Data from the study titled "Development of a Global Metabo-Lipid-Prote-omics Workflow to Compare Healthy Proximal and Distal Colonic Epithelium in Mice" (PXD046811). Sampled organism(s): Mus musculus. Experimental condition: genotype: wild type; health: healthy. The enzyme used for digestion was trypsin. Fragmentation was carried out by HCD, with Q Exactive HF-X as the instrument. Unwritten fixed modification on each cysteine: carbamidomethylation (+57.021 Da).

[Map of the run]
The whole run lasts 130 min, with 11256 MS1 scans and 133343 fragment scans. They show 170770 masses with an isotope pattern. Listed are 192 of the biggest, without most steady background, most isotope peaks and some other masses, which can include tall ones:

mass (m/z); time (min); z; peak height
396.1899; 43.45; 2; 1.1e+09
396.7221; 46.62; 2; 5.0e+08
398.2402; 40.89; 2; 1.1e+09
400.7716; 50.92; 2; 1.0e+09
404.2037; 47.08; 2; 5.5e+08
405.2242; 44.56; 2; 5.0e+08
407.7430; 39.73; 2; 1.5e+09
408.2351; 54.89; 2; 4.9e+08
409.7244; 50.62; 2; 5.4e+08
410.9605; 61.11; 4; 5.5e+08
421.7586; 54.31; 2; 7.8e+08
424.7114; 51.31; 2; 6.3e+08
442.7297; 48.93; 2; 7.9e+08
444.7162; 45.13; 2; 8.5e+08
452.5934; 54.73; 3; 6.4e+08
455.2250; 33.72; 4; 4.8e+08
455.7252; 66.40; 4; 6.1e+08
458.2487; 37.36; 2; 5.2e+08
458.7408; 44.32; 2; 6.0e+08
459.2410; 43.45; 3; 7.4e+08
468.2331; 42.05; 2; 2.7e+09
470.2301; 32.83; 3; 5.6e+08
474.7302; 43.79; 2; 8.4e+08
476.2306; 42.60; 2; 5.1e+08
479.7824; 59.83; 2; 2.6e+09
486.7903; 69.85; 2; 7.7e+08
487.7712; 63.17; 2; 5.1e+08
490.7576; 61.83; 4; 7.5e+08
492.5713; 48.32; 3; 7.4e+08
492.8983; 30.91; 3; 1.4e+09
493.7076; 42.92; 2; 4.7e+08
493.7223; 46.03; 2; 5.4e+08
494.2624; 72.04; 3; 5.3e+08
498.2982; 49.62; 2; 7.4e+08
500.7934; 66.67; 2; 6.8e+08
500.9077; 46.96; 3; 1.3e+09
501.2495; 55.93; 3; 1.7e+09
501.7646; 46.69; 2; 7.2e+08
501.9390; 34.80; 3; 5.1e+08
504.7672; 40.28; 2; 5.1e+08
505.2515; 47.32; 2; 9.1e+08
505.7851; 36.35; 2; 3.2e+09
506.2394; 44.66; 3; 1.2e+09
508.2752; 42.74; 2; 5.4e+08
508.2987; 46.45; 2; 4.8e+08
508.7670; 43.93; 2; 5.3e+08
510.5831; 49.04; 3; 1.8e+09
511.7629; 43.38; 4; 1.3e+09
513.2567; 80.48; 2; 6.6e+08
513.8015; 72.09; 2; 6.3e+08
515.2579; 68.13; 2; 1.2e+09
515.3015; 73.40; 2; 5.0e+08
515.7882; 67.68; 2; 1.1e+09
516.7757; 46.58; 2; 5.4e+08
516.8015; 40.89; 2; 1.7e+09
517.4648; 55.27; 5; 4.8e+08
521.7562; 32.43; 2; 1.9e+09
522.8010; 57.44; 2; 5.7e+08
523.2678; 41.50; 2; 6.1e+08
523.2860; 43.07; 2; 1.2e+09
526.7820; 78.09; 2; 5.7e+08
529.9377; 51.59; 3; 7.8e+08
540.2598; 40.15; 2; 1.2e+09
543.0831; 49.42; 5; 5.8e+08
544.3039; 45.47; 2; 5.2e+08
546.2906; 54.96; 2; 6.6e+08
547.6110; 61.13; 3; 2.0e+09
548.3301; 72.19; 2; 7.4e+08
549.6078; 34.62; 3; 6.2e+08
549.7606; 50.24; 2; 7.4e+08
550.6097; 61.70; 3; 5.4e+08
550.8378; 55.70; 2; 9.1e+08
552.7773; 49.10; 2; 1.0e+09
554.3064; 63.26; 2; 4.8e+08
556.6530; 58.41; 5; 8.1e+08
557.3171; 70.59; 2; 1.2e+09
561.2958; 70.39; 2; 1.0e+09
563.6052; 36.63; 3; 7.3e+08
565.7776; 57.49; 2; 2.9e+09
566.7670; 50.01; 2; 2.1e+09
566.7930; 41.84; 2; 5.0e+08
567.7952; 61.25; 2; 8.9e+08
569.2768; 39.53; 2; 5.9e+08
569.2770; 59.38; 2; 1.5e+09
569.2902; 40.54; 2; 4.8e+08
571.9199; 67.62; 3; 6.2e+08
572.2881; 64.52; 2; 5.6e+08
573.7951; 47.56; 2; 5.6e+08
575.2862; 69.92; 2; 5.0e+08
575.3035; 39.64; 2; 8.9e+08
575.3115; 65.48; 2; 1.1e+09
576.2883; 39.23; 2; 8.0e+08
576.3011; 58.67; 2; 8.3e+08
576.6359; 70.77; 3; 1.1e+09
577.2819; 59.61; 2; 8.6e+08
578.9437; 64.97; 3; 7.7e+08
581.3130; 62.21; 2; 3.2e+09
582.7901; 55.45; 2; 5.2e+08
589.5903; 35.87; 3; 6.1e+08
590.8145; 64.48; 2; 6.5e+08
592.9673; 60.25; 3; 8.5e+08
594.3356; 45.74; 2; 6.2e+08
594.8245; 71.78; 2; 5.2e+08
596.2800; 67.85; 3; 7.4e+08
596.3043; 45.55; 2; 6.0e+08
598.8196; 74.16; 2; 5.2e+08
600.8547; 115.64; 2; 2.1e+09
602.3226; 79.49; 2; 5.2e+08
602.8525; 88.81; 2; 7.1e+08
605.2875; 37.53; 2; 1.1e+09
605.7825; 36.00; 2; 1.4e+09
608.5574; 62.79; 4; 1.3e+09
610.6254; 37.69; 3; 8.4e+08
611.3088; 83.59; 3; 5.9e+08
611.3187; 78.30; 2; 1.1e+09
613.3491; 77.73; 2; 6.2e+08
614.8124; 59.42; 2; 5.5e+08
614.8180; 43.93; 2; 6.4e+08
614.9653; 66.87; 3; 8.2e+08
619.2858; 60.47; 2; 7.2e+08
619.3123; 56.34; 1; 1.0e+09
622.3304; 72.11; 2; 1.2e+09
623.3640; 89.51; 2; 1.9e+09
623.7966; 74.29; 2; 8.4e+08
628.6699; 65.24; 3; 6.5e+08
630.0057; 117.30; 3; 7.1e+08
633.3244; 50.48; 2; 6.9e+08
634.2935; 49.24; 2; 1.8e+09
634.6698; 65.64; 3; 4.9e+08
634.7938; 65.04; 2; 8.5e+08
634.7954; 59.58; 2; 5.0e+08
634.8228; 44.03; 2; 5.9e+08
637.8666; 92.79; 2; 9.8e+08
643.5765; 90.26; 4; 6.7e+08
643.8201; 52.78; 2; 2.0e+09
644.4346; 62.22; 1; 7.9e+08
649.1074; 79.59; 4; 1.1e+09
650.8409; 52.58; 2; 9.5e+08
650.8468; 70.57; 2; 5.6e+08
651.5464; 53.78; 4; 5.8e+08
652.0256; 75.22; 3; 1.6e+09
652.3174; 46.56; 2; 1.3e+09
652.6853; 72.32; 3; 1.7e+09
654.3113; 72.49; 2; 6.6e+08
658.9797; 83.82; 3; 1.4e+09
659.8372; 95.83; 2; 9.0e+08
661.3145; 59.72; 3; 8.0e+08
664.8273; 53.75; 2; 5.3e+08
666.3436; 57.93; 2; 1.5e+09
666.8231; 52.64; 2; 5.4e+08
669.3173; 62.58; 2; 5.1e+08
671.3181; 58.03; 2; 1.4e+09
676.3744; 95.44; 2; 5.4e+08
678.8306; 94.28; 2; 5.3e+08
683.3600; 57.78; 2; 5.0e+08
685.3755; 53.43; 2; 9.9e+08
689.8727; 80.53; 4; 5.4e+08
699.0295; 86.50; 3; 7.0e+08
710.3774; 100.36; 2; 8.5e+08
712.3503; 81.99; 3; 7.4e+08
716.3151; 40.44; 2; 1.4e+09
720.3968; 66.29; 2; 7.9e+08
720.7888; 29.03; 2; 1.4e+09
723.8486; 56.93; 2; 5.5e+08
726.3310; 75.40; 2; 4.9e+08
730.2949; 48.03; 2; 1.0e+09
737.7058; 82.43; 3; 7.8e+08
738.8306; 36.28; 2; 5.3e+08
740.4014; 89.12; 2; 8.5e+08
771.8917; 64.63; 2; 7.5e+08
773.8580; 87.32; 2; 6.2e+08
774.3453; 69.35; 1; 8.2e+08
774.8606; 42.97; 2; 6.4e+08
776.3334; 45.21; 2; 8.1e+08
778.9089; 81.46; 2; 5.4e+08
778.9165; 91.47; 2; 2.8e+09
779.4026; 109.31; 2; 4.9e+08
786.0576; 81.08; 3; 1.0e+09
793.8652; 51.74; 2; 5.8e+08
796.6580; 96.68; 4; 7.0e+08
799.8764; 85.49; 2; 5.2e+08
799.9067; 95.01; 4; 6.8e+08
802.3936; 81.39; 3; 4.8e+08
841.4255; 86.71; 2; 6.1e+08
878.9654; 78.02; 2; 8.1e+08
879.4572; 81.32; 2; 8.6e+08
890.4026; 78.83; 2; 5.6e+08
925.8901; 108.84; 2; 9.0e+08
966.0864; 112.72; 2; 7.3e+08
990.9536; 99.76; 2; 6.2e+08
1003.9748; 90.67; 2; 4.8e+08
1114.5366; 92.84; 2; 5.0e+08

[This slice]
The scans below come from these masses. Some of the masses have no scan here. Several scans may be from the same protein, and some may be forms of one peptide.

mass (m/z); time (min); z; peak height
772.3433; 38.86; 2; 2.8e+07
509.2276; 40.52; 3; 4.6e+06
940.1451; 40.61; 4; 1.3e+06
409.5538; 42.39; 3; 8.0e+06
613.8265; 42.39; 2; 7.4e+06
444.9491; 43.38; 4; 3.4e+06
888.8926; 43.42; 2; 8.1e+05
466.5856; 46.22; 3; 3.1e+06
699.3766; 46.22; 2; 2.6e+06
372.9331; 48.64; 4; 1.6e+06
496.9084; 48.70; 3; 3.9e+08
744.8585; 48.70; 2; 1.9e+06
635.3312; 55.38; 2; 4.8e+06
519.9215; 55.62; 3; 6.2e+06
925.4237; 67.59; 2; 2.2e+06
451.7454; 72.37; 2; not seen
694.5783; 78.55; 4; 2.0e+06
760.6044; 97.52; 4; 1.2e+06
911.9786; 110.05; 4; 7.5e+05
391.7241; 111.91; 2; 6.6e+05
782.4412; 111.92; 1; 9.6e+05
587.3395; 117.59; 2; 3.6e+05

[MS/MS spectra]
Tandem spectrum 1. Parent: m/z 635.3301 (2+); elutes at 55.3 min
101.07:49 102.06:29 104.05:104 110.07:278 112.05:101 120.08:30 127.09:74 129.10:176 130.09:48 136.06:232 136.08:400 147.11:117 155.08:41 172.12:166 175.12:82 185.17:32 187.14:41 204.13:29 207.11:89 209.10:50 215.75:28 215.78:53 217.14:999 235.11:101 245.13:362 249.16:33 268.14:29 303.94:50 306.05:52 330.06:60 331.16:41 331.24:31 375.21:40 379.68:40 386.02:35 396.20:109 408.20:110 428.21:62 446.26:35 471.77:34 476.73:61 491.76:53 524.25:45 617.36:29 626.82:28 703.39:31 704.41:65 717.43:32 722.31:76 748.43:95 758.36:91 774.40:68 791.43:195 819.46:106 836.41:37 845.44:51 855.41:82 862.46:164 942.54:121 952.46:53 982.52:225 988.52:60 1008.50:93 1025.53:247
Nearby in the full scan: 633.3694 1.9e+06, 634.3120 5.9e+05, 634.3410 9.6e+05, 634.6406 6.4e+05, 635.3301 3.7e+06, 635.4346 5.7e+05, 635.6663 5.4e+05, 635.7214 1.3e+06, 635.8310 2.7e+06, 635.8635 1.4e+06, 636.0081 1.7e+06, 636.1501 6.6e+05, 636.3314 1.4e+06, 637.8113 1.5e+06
Peak labels:
104.05: immonium M
129.10: y1-H2O
130.09: y1-NH3
136.08: immonium Y
147.11: y1
207.11: int(YA-CO)
217.14: a2
235.11: int(YA)
245.13: b2
331.24: y3
408.20: b3
446.26: y4
617.36: y5
626.82: precursor-NH3++
774.40: y7-NH3
791.43: y7
845.44: y8-NH3
862.46: y8
1008.50: y9-NH3
1025.53: y9
First choice: MIYASSK[+43.0058]DAIK
P(correct): 0.90

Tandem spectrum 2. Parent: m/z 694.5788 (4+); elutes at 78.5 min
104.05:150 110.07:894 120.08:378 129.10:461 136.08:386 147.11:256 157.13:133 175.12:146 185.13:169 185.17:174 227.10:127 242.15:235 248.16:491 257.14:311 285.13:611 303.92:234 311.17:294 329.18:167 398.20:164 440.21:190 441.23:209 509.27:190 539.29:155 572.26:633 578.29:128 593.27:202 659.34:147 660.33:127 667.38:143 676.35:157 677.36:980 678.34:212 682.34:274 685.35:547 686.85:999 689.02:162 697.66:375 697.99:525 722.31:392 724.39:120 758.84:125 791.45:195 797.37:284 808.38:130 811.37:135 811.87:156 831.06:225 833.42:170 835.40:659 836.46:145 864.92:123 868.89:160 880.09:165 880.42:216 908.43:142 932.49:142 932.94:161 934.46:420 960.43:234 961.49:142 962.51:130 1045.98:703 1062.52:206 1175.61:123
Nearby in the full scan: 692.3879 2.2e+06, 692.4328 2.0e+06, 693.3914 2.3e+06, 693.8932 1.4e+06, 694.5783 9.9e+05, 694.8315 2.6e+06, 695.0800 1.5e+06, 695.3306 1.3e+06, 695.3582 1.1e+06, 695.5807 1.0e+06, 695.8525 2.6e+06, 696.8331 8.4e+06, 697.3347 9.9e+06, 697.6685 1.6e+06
Peak labels:
104.05: immonium M
110.07: immonium H
120.08: immonium F
129.10: y1-H2O
136.08: immonium Y
147.11: y1
157.13: int(AL-CO)
185.13: int(AL)
248.16: y2
257.14: a2
285.13: b2
441.23: b4
572.26: b5
682.34: y6
685.35: b6
697.66: y17+++
697.99: y17+++ M+1
797.37: y7
831.06: y21+++
880.09: y22+++
908.43: b15++
960.43: y8
1045.98: y17++
First choice: HFVGMLP[+15.9949]E[-18.0106]KDCRYALYDASFETK
P(correct): 0.40

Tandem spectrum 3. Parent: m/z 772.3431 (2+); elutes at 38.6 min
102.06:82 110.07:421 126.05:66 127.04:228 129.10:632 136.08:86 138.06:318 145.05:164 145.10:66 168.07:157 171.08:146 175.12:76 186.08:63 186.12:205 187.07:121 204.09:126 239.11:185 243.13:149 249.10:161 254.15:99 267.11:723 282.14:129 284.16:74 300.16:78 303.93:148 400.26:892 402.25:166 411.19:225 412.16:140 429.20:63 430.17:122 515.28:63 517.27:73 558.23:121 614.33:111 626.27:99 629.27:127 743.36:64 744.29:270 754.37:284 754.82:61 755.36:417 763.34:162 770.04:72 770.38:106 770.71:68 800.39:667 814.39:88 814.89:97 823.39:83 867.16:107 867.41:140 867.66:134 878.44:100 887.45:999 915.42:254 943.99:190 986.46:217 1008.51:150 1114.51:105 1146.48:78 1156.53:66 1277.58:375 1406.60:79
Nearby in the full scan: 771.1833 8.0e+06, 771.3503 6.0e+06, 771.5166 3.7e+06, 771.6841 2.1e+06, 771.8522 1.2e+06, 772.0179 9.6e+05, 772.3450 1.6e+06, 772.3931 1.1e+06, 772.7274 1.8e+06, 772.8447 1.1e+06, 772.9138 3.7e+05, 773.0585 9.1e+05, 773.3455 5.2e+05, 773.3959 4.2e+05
Peak labels:
102.06: immonium E
110.07: immonium H
136.08: immonium Y
175.12: y1
239.11: a2
249.10: b2-H2O
267.11: b2
402.25: y3
412.16: b3-H2O
430.17: b3
517.27: y4
558.23: b4
629.27: b5
743.36: y6
744.29: b6
763.34: precursor-H2O++
800.39: y7
915.42: y8
986.46: y9
1114.51: y10
1277.58: y11
First choice: HEYQAN[+0.9840]GPEDLNR
P(correct): 0.99

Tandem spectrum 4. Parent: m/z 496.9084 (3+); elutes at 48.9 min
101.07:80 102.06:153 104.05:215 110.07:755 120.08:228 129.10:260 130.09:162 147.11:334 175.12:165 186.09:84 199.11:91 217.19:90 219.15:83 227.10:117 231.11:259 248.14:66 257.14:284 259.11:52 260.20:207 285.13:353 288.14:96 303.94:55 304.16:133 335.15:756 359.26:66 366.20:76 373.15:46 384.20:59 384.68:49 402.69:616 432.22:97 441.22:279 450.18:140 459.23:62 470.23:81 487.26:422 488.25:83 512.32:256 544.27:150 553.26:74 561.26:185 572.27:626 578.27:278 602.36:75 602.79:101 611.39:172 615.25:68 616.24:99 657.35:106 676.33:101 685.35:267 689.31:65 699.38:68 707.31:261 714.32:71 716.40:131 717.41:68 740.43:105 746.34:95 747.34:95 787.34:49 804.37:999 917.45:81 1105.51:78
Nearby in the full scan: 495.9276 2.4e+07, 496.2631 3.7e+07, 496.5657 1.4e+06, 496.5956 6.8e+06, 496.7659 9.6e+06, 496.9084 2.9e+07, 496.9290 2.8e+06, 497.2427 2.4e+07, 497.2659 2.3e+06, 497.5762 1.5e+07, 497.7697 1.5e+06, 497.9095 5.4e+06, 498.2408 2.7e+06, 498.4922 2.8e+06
Peak labels:
102.06: immonium E
104.05: immonium M
110.07: immonium H
120.08: immonium F
175.12: y1
199.11: int(PE-CO)
227.10: int(PE)
257.14: a2
285.13: b2
288.14: int(VGM)
304.16: int(FVG)
335.15: y2
366.20: b3-H2O
384.20: b3
402.69: y6++
441.22: b4
450.18: y3
459.23: y7++
544.27: a5
553.26: y9++
572.27: b5
578.27: y4
602.79: y10++
657.35: a6
676.33: y11++
685.35: b6
707.31: y5
787.34: y6-NH3
804.37: y6
917.45: y7
1105.51: y9
First choice: HFVGMLPEKDCR
P(correct): 0.99
Further peaks fit a co-eluting peptide: LRLEVEGQEQER (3+, m/z 495.93): y3 432.22, b4 512.32, y4 561.26, b5 611.39, b6 740.43, y6 746.34

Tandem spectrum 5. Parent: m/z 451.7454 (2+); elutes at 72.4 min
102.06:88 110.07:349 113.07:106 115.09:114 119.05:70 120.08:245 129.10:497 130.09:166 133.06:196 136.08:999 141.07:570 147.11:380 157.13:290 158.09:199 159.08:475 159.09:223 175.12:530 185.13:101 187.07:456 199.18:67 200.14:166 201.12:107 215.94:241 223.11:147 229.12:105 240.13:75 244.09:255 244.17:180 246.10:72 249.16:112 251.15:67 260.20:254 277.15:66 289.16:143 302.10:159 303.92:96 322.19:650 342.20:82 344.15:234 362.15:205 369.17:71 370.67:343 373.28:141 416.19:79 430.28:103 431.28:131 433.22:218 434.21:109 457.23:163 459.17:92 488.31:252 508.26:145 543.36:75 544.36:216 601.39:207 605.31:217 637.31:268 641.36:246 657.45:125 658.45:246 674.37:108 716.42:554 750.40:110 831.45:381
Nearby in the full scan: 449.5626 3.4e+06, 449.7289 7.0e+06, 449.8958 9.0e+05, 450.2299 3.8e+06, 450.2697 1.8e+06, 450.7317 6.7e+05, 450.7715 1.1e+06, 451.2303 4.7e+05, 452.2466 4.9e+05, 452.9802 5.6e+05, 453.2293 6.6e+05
Peak labels:
129.10: y1-H2O
130.09: y1-NH3
147.11: y1
159.08: a2
187.07: b2
260.20: y2
302.10: b3
342.20: int(LDL)
344.15: int(DDL)
373.28: y3
457.23: int(DLDL)
459.17: int(DDLD)
488.31: y4
601.39: y5
716.42: y6
831.45: y7
First choice: ADDLDLLK
P(correct): 0.98

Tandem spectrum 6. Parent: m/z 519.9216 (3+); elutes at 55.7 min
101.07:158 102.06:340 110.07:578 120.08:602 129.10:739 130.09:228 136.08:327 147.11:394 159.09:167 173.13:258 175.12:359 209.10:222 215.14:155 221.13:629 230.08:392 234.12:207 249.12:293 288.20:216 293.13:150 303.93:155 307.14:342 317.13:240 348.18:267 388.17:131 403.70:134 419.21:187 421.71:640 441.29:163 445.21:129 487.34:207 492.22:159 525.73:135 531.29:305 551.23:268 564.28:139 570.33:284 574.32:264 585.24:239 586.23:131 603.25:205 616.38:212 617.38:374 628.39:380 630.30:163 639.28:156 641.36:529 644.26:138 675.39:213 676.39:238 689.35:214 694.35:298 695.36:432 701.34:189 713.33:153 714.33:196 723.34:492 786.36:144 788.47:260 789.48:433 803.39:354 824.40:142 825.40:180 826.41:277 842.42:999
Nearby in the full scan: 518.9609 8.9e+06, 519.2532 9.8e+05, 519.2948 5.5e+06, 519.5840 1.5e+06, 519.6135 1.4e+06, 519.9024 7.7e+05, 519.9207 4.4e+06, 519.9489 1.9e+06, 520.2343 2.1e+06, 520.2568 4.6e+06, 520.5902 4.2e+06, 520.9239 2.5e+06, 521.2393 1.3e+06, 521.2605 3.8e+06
Peak labels:
101.07: immonium Q
102.06: immonium E
110.07: immonium H
120.08: immonium F
129.10: y1-H2O
130.09: y1-NH3
147.11: y1
317.13: b3
388.17: b4
421.71: y8++
492.22: int(PEGAH)
585.24: b6-H2O
586.23: b6-NH3
639.28: int(PEGAHF)
824.40: y8-H2O
842.42: y8
First choice: CGVAQSIPEGAHFGK
P(correct): 0.90
Further peaks fit a co-eluting peptide: KGAAIEALNDGELQK (3+, m/z 519.61): b5 441.29, b6 570.33, y5 574.32, b7 641.36, y6 689.35, y7 803.39

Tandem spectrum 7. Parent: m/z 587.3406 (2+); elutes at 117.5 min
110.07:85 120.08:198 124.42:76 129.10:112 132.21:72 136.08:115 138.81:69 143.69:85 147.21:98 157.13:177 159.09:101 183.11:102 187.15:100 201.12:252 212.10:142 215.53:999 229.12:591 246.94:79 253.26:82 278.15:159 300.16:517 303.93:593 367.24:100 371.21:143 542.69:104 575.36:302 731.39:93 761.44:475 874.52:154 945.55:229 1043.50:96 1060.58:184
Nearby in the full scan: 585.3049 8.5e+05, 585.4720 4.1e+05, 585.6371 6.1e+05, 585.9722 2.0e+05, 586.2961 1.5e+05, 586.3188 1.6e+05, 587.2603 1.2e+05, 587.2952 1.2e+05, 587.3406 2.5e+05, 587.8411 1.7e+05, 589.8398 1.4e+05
Peak labels:
129.10: y1-H2O
159.09: immonium W
201.12: a2
229.12: b2
278.15: y2
300.16: b3
371.21: int(ALW)
575.36: y5
761.44: y6
874.52: y7
945.55: y8
1060.58: y9
First choice: LDALWALIMK
P(correct): 0.99

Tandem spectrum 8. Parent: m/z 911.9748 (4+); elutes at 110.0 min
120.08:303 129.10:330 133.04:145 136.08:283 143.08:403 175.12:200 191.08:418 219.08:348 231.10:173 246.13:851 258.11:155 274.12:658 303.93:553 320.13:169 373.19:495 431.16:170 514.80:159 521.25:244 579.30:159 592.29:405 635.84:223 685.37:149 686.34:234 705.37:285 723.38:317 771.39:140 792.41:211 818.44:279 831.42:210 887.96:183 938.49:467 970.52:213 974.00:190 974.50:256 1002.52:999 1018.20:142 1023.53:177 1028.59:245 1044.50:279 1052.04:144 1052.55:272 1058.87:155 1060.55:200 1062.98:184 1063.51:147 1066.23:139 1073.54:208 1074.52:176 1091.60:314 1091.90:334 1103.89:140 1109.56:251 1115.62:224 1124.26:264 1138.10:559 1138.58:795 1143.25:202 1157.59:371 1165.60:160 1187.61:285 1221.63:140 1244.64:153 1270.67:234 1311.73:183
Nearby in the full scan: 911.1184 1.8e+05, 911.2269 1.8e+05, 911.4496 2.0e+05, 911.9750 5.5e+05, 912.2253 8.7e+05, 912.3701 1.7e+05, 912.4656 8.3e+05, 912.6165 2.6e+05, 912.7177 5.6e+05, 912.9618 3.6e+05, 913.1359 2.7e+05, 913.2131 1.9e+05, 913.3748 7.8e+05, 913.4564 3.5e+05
Peak labels:
120.08: immonium F
129.10: y1-H2O
133.04: a1
246.13: a2
274.12: b2
373.19: b3
579.30: b10++
635.84: b11++
685.37: b12++
705.37: b13-NH3++
723.38: y12++
771.39: b14++
831.42: y14++
887.96: y15++
938.49: y16++
970.52: y18-CH4SO++
974.00: y17++
974.50: y17++ M+1
1002.52: y18++
1044.50: b9
1052.04: y19++
1052.55: y19++ M+1
1073.54: y9
1109.56: y20++
1124.26: y31+++
1157.59: b10
1187.61: y22++
1270.67: b11
First choice: CIVVEEGKEILVGDVGATITDPFKHFVGM[+15.9949]LPEK with an M+1 precursor
P(correct): 0.75
Close rivals: CIVVEEGKEILVGDVGATITDPFKHFVGMLP[+15.9949]EK with an M+1 precursor (0.15)
Too few site-determining ions to place the modification firmly.

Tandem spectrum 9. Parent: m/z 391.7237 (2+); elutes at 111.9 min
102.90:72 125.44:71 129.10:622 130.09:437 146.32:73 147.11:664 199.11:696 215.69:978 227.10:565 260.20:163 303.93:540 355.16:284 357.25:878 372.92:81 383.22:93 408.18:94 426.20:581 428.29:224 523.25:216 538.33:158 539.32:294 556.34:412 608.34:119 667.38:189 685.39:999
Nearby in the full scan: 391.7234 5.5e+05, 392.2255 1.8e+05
Peak labels:
129.10: y1-H2O
130.09: y1-NH3
147.11: y1
199.11: a2
227.10: b2
260.20: y2
355.16: b3
357.25: y3
383.22: precursor-NH3++
408.18: b4-H2O
426.20: b4
428.29: y4
523.25: b5
539.32: y5-NH3
556.34: y5
667.38: y6-H2O
685.39: y6
First choice: PEQAPLK
P(correct): 0.99

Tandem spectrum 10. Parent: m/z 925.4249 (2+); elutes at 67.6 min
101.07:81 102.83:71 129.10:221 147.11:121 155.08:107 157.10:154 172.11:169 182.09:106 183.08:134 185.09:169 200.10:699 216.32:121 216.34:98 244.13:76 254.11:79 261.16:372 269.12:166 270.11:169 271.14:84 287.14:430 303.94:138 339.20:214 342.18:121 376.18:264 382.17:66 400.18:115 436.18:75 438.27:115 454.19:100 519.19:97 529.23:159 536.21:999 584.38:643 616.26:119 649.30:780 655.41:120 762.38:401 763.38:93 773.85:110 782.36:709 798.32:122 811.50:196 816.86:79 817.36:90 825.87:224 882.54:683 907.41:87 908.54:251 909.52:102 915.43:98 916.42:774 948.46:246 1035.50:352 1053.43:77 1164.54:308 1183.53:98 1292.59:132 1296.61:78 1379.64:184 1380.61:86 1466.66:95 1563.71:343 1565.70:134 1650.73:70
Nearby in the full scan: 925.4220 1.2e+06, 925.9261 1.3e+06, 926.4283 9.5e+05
Peak labels:
101.07: a1
129.10: y1-H2O
147.11: y1
157.10: int(SP-CO)
172.11: a2
182.09: b2-H2O
183.08: b2-NH3
185.09: int(SP)
200.10: b2
244.13: y2-NH3
261.16: y2
269.12: b3-H2O
270.11: b3-NH3
287.14: b3
376.18: y3
400.18: int(PSSQ)
454.19: b5-NH3
519.19: y4-NH3
529.23: int(PSSQE)
536.21: y4
616.26: int(PSSQES)
649.30: y5
762.38: y6
773.85: y13-NH3++
782.36: y13++
798.32: b8-NH3
816.86: y14-H2O++
817.36: y14-NH3++
825.87: y14++
916.42: precursor-H2O++
948.46: y7
1035.50: y8
1164.54: y9
1183.53: b11-H2O
1292.59: y10
1296.61: b12-H2O
1466.66: y12
1563.71: y13
1650.73: y14
First choice: QASPSSQESWIICDNK
P(correct): 0.99

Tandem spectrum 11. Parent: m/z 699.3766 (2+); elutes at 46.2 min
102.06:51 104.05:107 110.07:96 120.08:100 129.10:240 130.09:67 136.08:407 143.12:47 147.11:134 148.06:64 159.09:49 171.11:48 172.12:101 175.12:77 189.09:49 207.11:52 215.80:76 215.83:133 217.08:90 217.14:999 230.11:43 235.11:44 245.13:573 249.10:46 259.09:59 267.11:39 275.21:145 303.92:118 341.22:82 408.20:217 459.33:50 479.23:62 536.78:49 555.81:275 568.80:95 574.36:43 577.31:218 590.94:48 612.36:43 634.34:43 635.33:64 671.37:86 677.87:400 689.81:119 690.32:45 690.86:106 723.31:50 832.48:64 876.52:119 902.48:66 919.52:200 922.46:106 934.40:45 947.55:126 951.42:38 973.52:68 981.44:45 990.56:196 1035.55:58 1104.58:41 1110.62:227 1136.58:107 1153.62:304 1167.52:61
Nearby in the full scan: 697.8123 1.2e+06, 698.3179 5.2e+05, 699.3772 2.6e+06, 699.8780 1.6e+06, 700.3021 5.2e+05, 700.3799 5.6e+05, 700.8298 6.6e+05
Compared with scan 1, this peptide measures about 128.09 Da heavier. Shared peaks include that scan's b2, b3 and y1. Shifted by that mass: that scan's y3 to 459.33 (y4 here), y4 to 574.36 (y5 here), y7 to 919.52 (y8 here), y8 to 990.56 (y9 here), y9 to 1153.62 (y10 here).
Peak labels:
104.05: immonium M
129.10: y1-H2O
130.09: y1-NH3
136.08: immonium Y
147.11: y1
207.11: int(YA-CO)
217.14: a2
235.11: int(YA)
245.13: b2
275.21: y2
408.20: b3
459.33: y4
479.23: b4
568.80: y10-NH3++
574.36: y5
577.31: y10++
690.86: precursor-NH3++
832.48: y7
902.48: y8-NH3
919.52: y8
973.52: y9-NH3
990.56: y9
1136.58: y10-NH3
1153.62: y10
First choice: MIYASSK[+43.0058]DAIKK
P(correct): 0.90

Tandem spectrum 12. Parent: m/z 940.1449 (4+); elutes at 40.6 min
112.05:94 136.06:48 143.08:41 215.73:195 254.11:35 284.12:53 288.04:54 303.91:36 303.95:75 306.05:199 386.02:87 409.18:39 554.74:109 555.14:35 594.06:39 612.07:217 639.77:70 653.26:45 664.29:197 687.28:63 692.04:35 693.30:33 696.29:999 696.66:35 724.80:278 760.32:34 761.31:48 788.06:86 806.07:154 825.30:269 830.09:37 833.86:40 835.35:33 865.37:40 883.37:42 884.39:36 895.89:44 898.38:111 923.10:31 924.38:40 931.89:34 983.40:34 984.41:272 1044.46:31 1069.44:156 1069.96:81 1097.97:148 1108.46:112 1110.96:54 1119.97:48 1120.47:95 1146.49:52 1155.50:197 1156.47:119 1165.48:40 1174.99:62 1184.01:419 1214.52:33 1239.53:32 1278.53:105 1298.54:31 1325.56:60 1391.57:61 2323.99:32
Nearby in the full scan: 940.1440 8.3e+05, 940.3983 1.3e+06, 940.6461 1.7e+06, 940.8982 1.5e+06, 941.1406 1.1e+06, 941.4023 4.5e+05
Peak labels:
284.12: int(GP[+15.9949]P[+15.9949])
409.18: y3
554.74: y10++
639.77: y12++
653.26: y5
664.29: y13-CH4SO++
687.28: y13-H2O++
696.29: y13++
724.80: y14++
760.32: y15++
761.31: y7-CH4SO
825.30: y7
865.37: b9-H2O
883.37: b9
895.89: y18++
924.38: y8
984.41: b20++
1044.46: y10-CH4SO
1069.44: b11
1108.46: y10
1110.96: b23-H2O++
1119.97: b23++
1120.47: b23++ M+1
1146.49: b24-H2O++
1155.50: b24++
1165.48: y11
1174.99: b25-H2O++
1184.01: b25++
1278.53: y12
1325.56: b28++
1391.57: y13
First choice: GDP[+15.9949]GFQGAHGEP[+15.9949]GSRGEP[+15.9949]GEP[+15.9949]GTAGP[+15.9949]P[+15.9949]GPSVGDEDSM[+15.9949]R
P(correct): 0.35

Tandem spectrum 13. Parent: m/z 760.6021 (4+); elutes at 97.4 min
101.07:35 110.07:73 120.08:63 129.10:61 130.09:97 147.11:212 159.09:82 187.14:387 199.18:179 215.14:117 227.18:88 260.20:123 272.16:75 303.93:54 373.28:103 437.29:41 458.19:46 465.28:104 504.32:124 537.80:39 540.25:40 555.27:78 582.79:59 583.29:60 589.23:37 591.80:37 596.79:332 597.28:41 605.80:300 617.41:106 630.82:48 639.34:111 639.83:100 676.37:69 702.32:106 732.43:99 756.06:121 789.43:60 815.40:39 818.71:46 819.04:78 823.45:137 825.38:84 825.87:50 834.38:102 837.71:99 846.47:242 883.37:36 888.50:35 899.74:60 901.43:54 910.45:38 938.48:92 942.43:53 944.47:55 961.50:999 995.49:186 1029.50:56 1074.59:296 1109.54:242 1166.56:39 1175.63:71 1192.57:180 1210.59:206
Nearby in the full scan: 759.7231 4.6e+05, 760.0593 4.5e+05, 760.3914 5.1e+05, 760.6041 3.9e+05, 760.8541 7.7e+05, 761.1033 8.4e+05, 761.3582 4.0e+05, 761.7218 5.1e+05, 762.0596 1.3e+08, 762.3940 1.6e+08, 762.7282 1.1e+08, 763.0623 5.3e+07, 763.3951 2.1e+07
Peak labels:
101.07: immonium Q
110.07: immonium H
129.10: y1-H2O
130.09: y1-NH3
147.11: y1
159.09: immonium W
187.14: a2
215.14: b2
260.20: y2
272.16: b3
789.43: y6
818.71: y20+++
819.04: y20+++ M+1
837.71: y21+++
888.50: y7
899.74: y22+++
942.43: y24+++
First choice: TLGAWGPLCSSHWDMEDAHVLCQQLK
P(correct): 0.90

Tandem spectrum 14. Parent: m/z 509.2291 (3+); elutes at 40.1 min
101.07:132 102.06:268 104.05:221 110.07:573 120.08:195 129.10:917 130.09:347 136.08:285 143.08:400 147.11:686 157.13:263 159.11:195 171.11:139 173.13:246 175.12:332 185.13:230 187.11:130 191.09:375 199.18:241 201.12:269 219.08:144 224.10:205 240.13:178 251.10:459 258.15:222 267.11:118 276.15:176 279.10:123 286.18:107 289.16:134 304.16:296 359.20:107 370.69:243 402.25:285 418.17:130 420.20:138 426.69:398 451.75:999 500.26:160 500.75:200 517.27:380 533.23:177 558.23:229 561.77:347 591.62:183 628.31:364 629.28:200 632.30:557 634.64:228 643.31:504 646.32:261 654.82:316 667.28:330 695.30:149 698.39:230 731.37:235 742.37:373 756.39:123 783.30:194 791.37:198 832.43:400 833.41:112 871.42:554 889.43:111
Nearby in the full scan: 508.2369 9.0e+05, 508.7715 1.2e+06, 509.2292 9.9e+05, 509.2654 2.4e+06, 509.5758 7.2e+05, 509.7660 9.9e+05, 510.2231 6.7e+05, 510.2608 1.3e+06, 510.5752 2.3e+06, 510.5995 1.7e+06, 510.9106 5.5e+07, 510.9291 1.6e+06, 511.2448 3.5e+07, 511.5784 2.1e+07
Relative to scan 3, the neutral mass is about 18.01 Da lighter. The peaks in common include scan 3's b2, b4, y1, y3 and y4.
Peak labels:
101.07: immonium Q
102.06: immonium E
110.07: immonium H
136.08: immonium Y
175.12: y1
267.11: b2
289.16: y2
402.25: y3
517.27: y4
558.23: b4
628.31: y5-H2O
646.32: y5
667.28: b12-H2O++
783.30: b7
First choice: HEYQAN[-17.0265]GPEDLNR
P(correct): 0.70

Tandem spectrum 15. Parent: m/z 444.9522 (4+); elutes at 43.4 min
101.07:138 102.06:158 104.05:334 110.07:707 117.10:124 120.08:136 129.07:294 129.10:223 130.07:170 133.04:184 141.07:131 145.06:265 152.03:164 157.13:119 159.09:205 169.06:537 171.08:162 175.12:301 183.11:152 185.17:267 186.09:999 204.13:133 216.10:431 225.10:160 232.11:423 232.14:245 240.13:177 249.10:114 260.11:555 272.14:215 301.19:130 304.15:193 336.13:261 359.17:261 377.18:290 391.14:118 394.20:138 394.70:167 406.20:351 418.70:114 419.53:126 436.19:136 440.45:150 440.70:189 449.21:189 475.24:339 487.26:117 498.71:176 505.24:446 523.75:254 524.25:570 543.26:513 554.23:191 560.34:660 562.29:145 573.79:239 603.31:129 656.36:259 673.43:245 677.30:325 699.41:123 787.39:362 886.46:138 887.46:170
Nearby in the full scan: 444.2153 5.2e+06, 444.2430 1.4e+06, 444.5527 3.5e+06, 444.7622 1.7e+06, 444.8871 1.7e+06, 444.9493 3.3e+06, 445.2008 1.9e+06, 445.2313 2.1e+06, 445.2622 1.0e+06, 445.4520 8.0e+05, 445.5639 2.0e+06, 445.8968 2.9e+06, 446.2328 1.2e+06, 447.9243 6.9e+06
Peak labels:
101.07: immonium Q
102.06: a1
110.07: immonium H
133.04: immonium C(cam)
159.09: immonium W
175.12: y1
232.14: y2
336.13: b3-H2O
418.70: y7++
440.45: precursor-H2O++++
440.70: precursor-NH3++++
449.21: b4-H2O
475.24: y4
498.71: y8++
554.23: y9-NH3++
First choice: ESHIWQCHSHGWGR
P(correct): 0.90
Further peaks fit a co-eluting peptide: GQVCVMIHSGSR (3+, m/z 444.22): b2 186.09, y4 406.20, y5 543.26, y7 787.39, y8 886.46

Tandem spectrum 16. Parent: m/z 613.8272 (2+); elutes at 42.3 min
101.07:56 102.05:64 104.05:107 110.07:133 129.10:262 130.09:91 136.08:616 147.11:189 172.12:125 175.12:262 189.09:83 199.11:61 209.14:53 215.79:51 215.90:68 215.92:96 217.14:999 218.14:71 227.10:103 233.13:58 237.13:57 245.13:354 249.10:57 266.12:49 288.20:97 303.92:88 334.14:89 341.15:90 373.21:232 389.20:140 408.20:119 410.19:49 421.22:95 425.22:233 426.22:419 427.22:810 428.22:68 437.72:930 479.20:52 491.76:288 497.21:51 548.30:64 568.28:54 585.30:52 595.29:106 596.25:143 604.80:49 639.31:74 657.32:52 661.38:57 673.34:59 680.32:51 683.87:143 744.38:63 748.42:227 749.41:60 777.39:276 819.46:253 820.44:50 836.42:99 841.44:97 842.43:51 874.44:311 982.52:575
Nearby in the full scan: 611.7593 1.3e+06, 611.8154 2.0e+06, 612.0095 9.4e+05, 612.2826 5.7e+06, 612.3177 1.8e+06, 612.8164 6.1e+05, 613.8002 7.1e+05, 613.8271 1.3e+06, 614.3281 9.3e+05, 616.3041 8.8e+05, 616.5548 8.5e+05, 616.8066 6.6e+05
Compared with scan 1, this peptide measures about 43.01 Da lighter. The peaks in common include that scan's b2, b3 and y1. Shifted by that mass: scan 1's y7 to 748.42, y8 to 819.46, y9 to 982.52.
Peak labels:
104.05: immonium M
129.10: y1-H2O
130.09: y1-NH3
136.08: immonium Y
147.11: y1
217.14: a2
245.13: b2
408.20: b3
491.76: y9++
548.30: y10++
748.42: y7
819.46: y8
982.52: y9
First choice: MIYASSKDAIK
P(correct): 0.99

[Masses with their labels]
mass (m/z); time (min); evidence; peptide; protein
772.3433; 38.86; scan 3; HEYQAN[+0.9840]GPEDLNR; Dstn
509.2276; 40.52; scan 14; HEYQAN[-17.0265]GPEDLNR (uncertain); Dstn, if the peptide is right
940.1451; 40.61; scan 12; GDP[+15.9949]GFQGAHGEP[+15.9949]GSRGEP[+15.9949]GEP[+15.9949]GTAGP[+15.9949]P[+15.9949]GPSVGDEDSM[+15.9949]R (only a guess); Col4a2, if the peptide is right
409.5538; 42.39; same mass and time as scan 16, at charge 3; MIYASSKDAIK; Dstn (or a close relative)
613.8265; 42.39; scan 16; MIYASSKDAIK; Dstn (or a close relative)
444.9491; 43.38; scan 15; ESHIWQCHSHGWGR; Cd163
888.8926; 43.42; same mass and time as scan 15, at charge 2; ESHIWQCHSHGWGR; Cd163
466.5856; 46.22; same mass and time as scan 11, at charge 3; MIYASSK[+43.0058]DAIKK; Dstn (or a close relative)
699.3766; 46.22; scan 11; MIYASSK[+43.0058]DAIKK; Dstn (or a close relative)
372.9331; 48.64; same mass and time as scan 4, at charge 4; HFVGMLPEKDCR; Dstn
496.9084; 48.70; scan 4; HFVGMLPEKDCR; Dstn
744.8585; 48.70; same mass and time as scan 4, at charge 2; HFVGMLPEKDCR; Dstn
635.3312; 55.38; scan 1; MIYASSK[+43.0058]DAIK; Dstn (or a close relative)
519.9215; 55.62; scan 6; CGVAQSIPEGAHFGK; Cd163
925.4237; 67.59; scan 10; QASPSSQESWIICDNK; Cd163
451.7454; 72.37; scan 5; ADDLDLLK; Cd163
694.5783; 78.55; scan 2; HFVGMLP[+15.9949]E[-18.0106]KDCRYALYDASFETK (only a guess); Dstn, if the peptide is right
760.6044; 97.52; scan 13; TLGAWGPLCSSHWDMEDAHVLCQQLK; Cd163
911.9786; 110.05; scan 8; CIVVEEGKEILVGDVGATITDPFKHFVGM[+15.9949]LPEK with an M+1 precursor (site uncertain); Dstn
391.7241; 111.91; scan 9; PEQAPLK; Dstn
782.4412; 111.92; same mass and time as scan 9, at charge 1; PEQAPLK; Dstn
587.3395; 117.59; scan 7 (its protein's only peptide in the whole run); LDALWALIMK; Antxr2 (rests on one peptide)

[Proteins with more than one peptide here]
- Scans 1, 3, 4, 8, 9, 11 and 16: 6 peptides of Destrin (Dstn, Q9R0P5). These scans cover residues 46-81, 106-112, 115-126 and 133-145 of its 165 residues. 2 of the peptides could also come from a close relative. Scans 2 and 14 may belong here too.
- Scans 5, 6, 10, 13 and 15: 5 peptides of Scavenger receptor cysteine-rich type 1 protein M130 (Cd163, Q2VLH6). These scans cover residues 599-639, 792-805, 914-929 and 1098-1105 of its 1121 residues.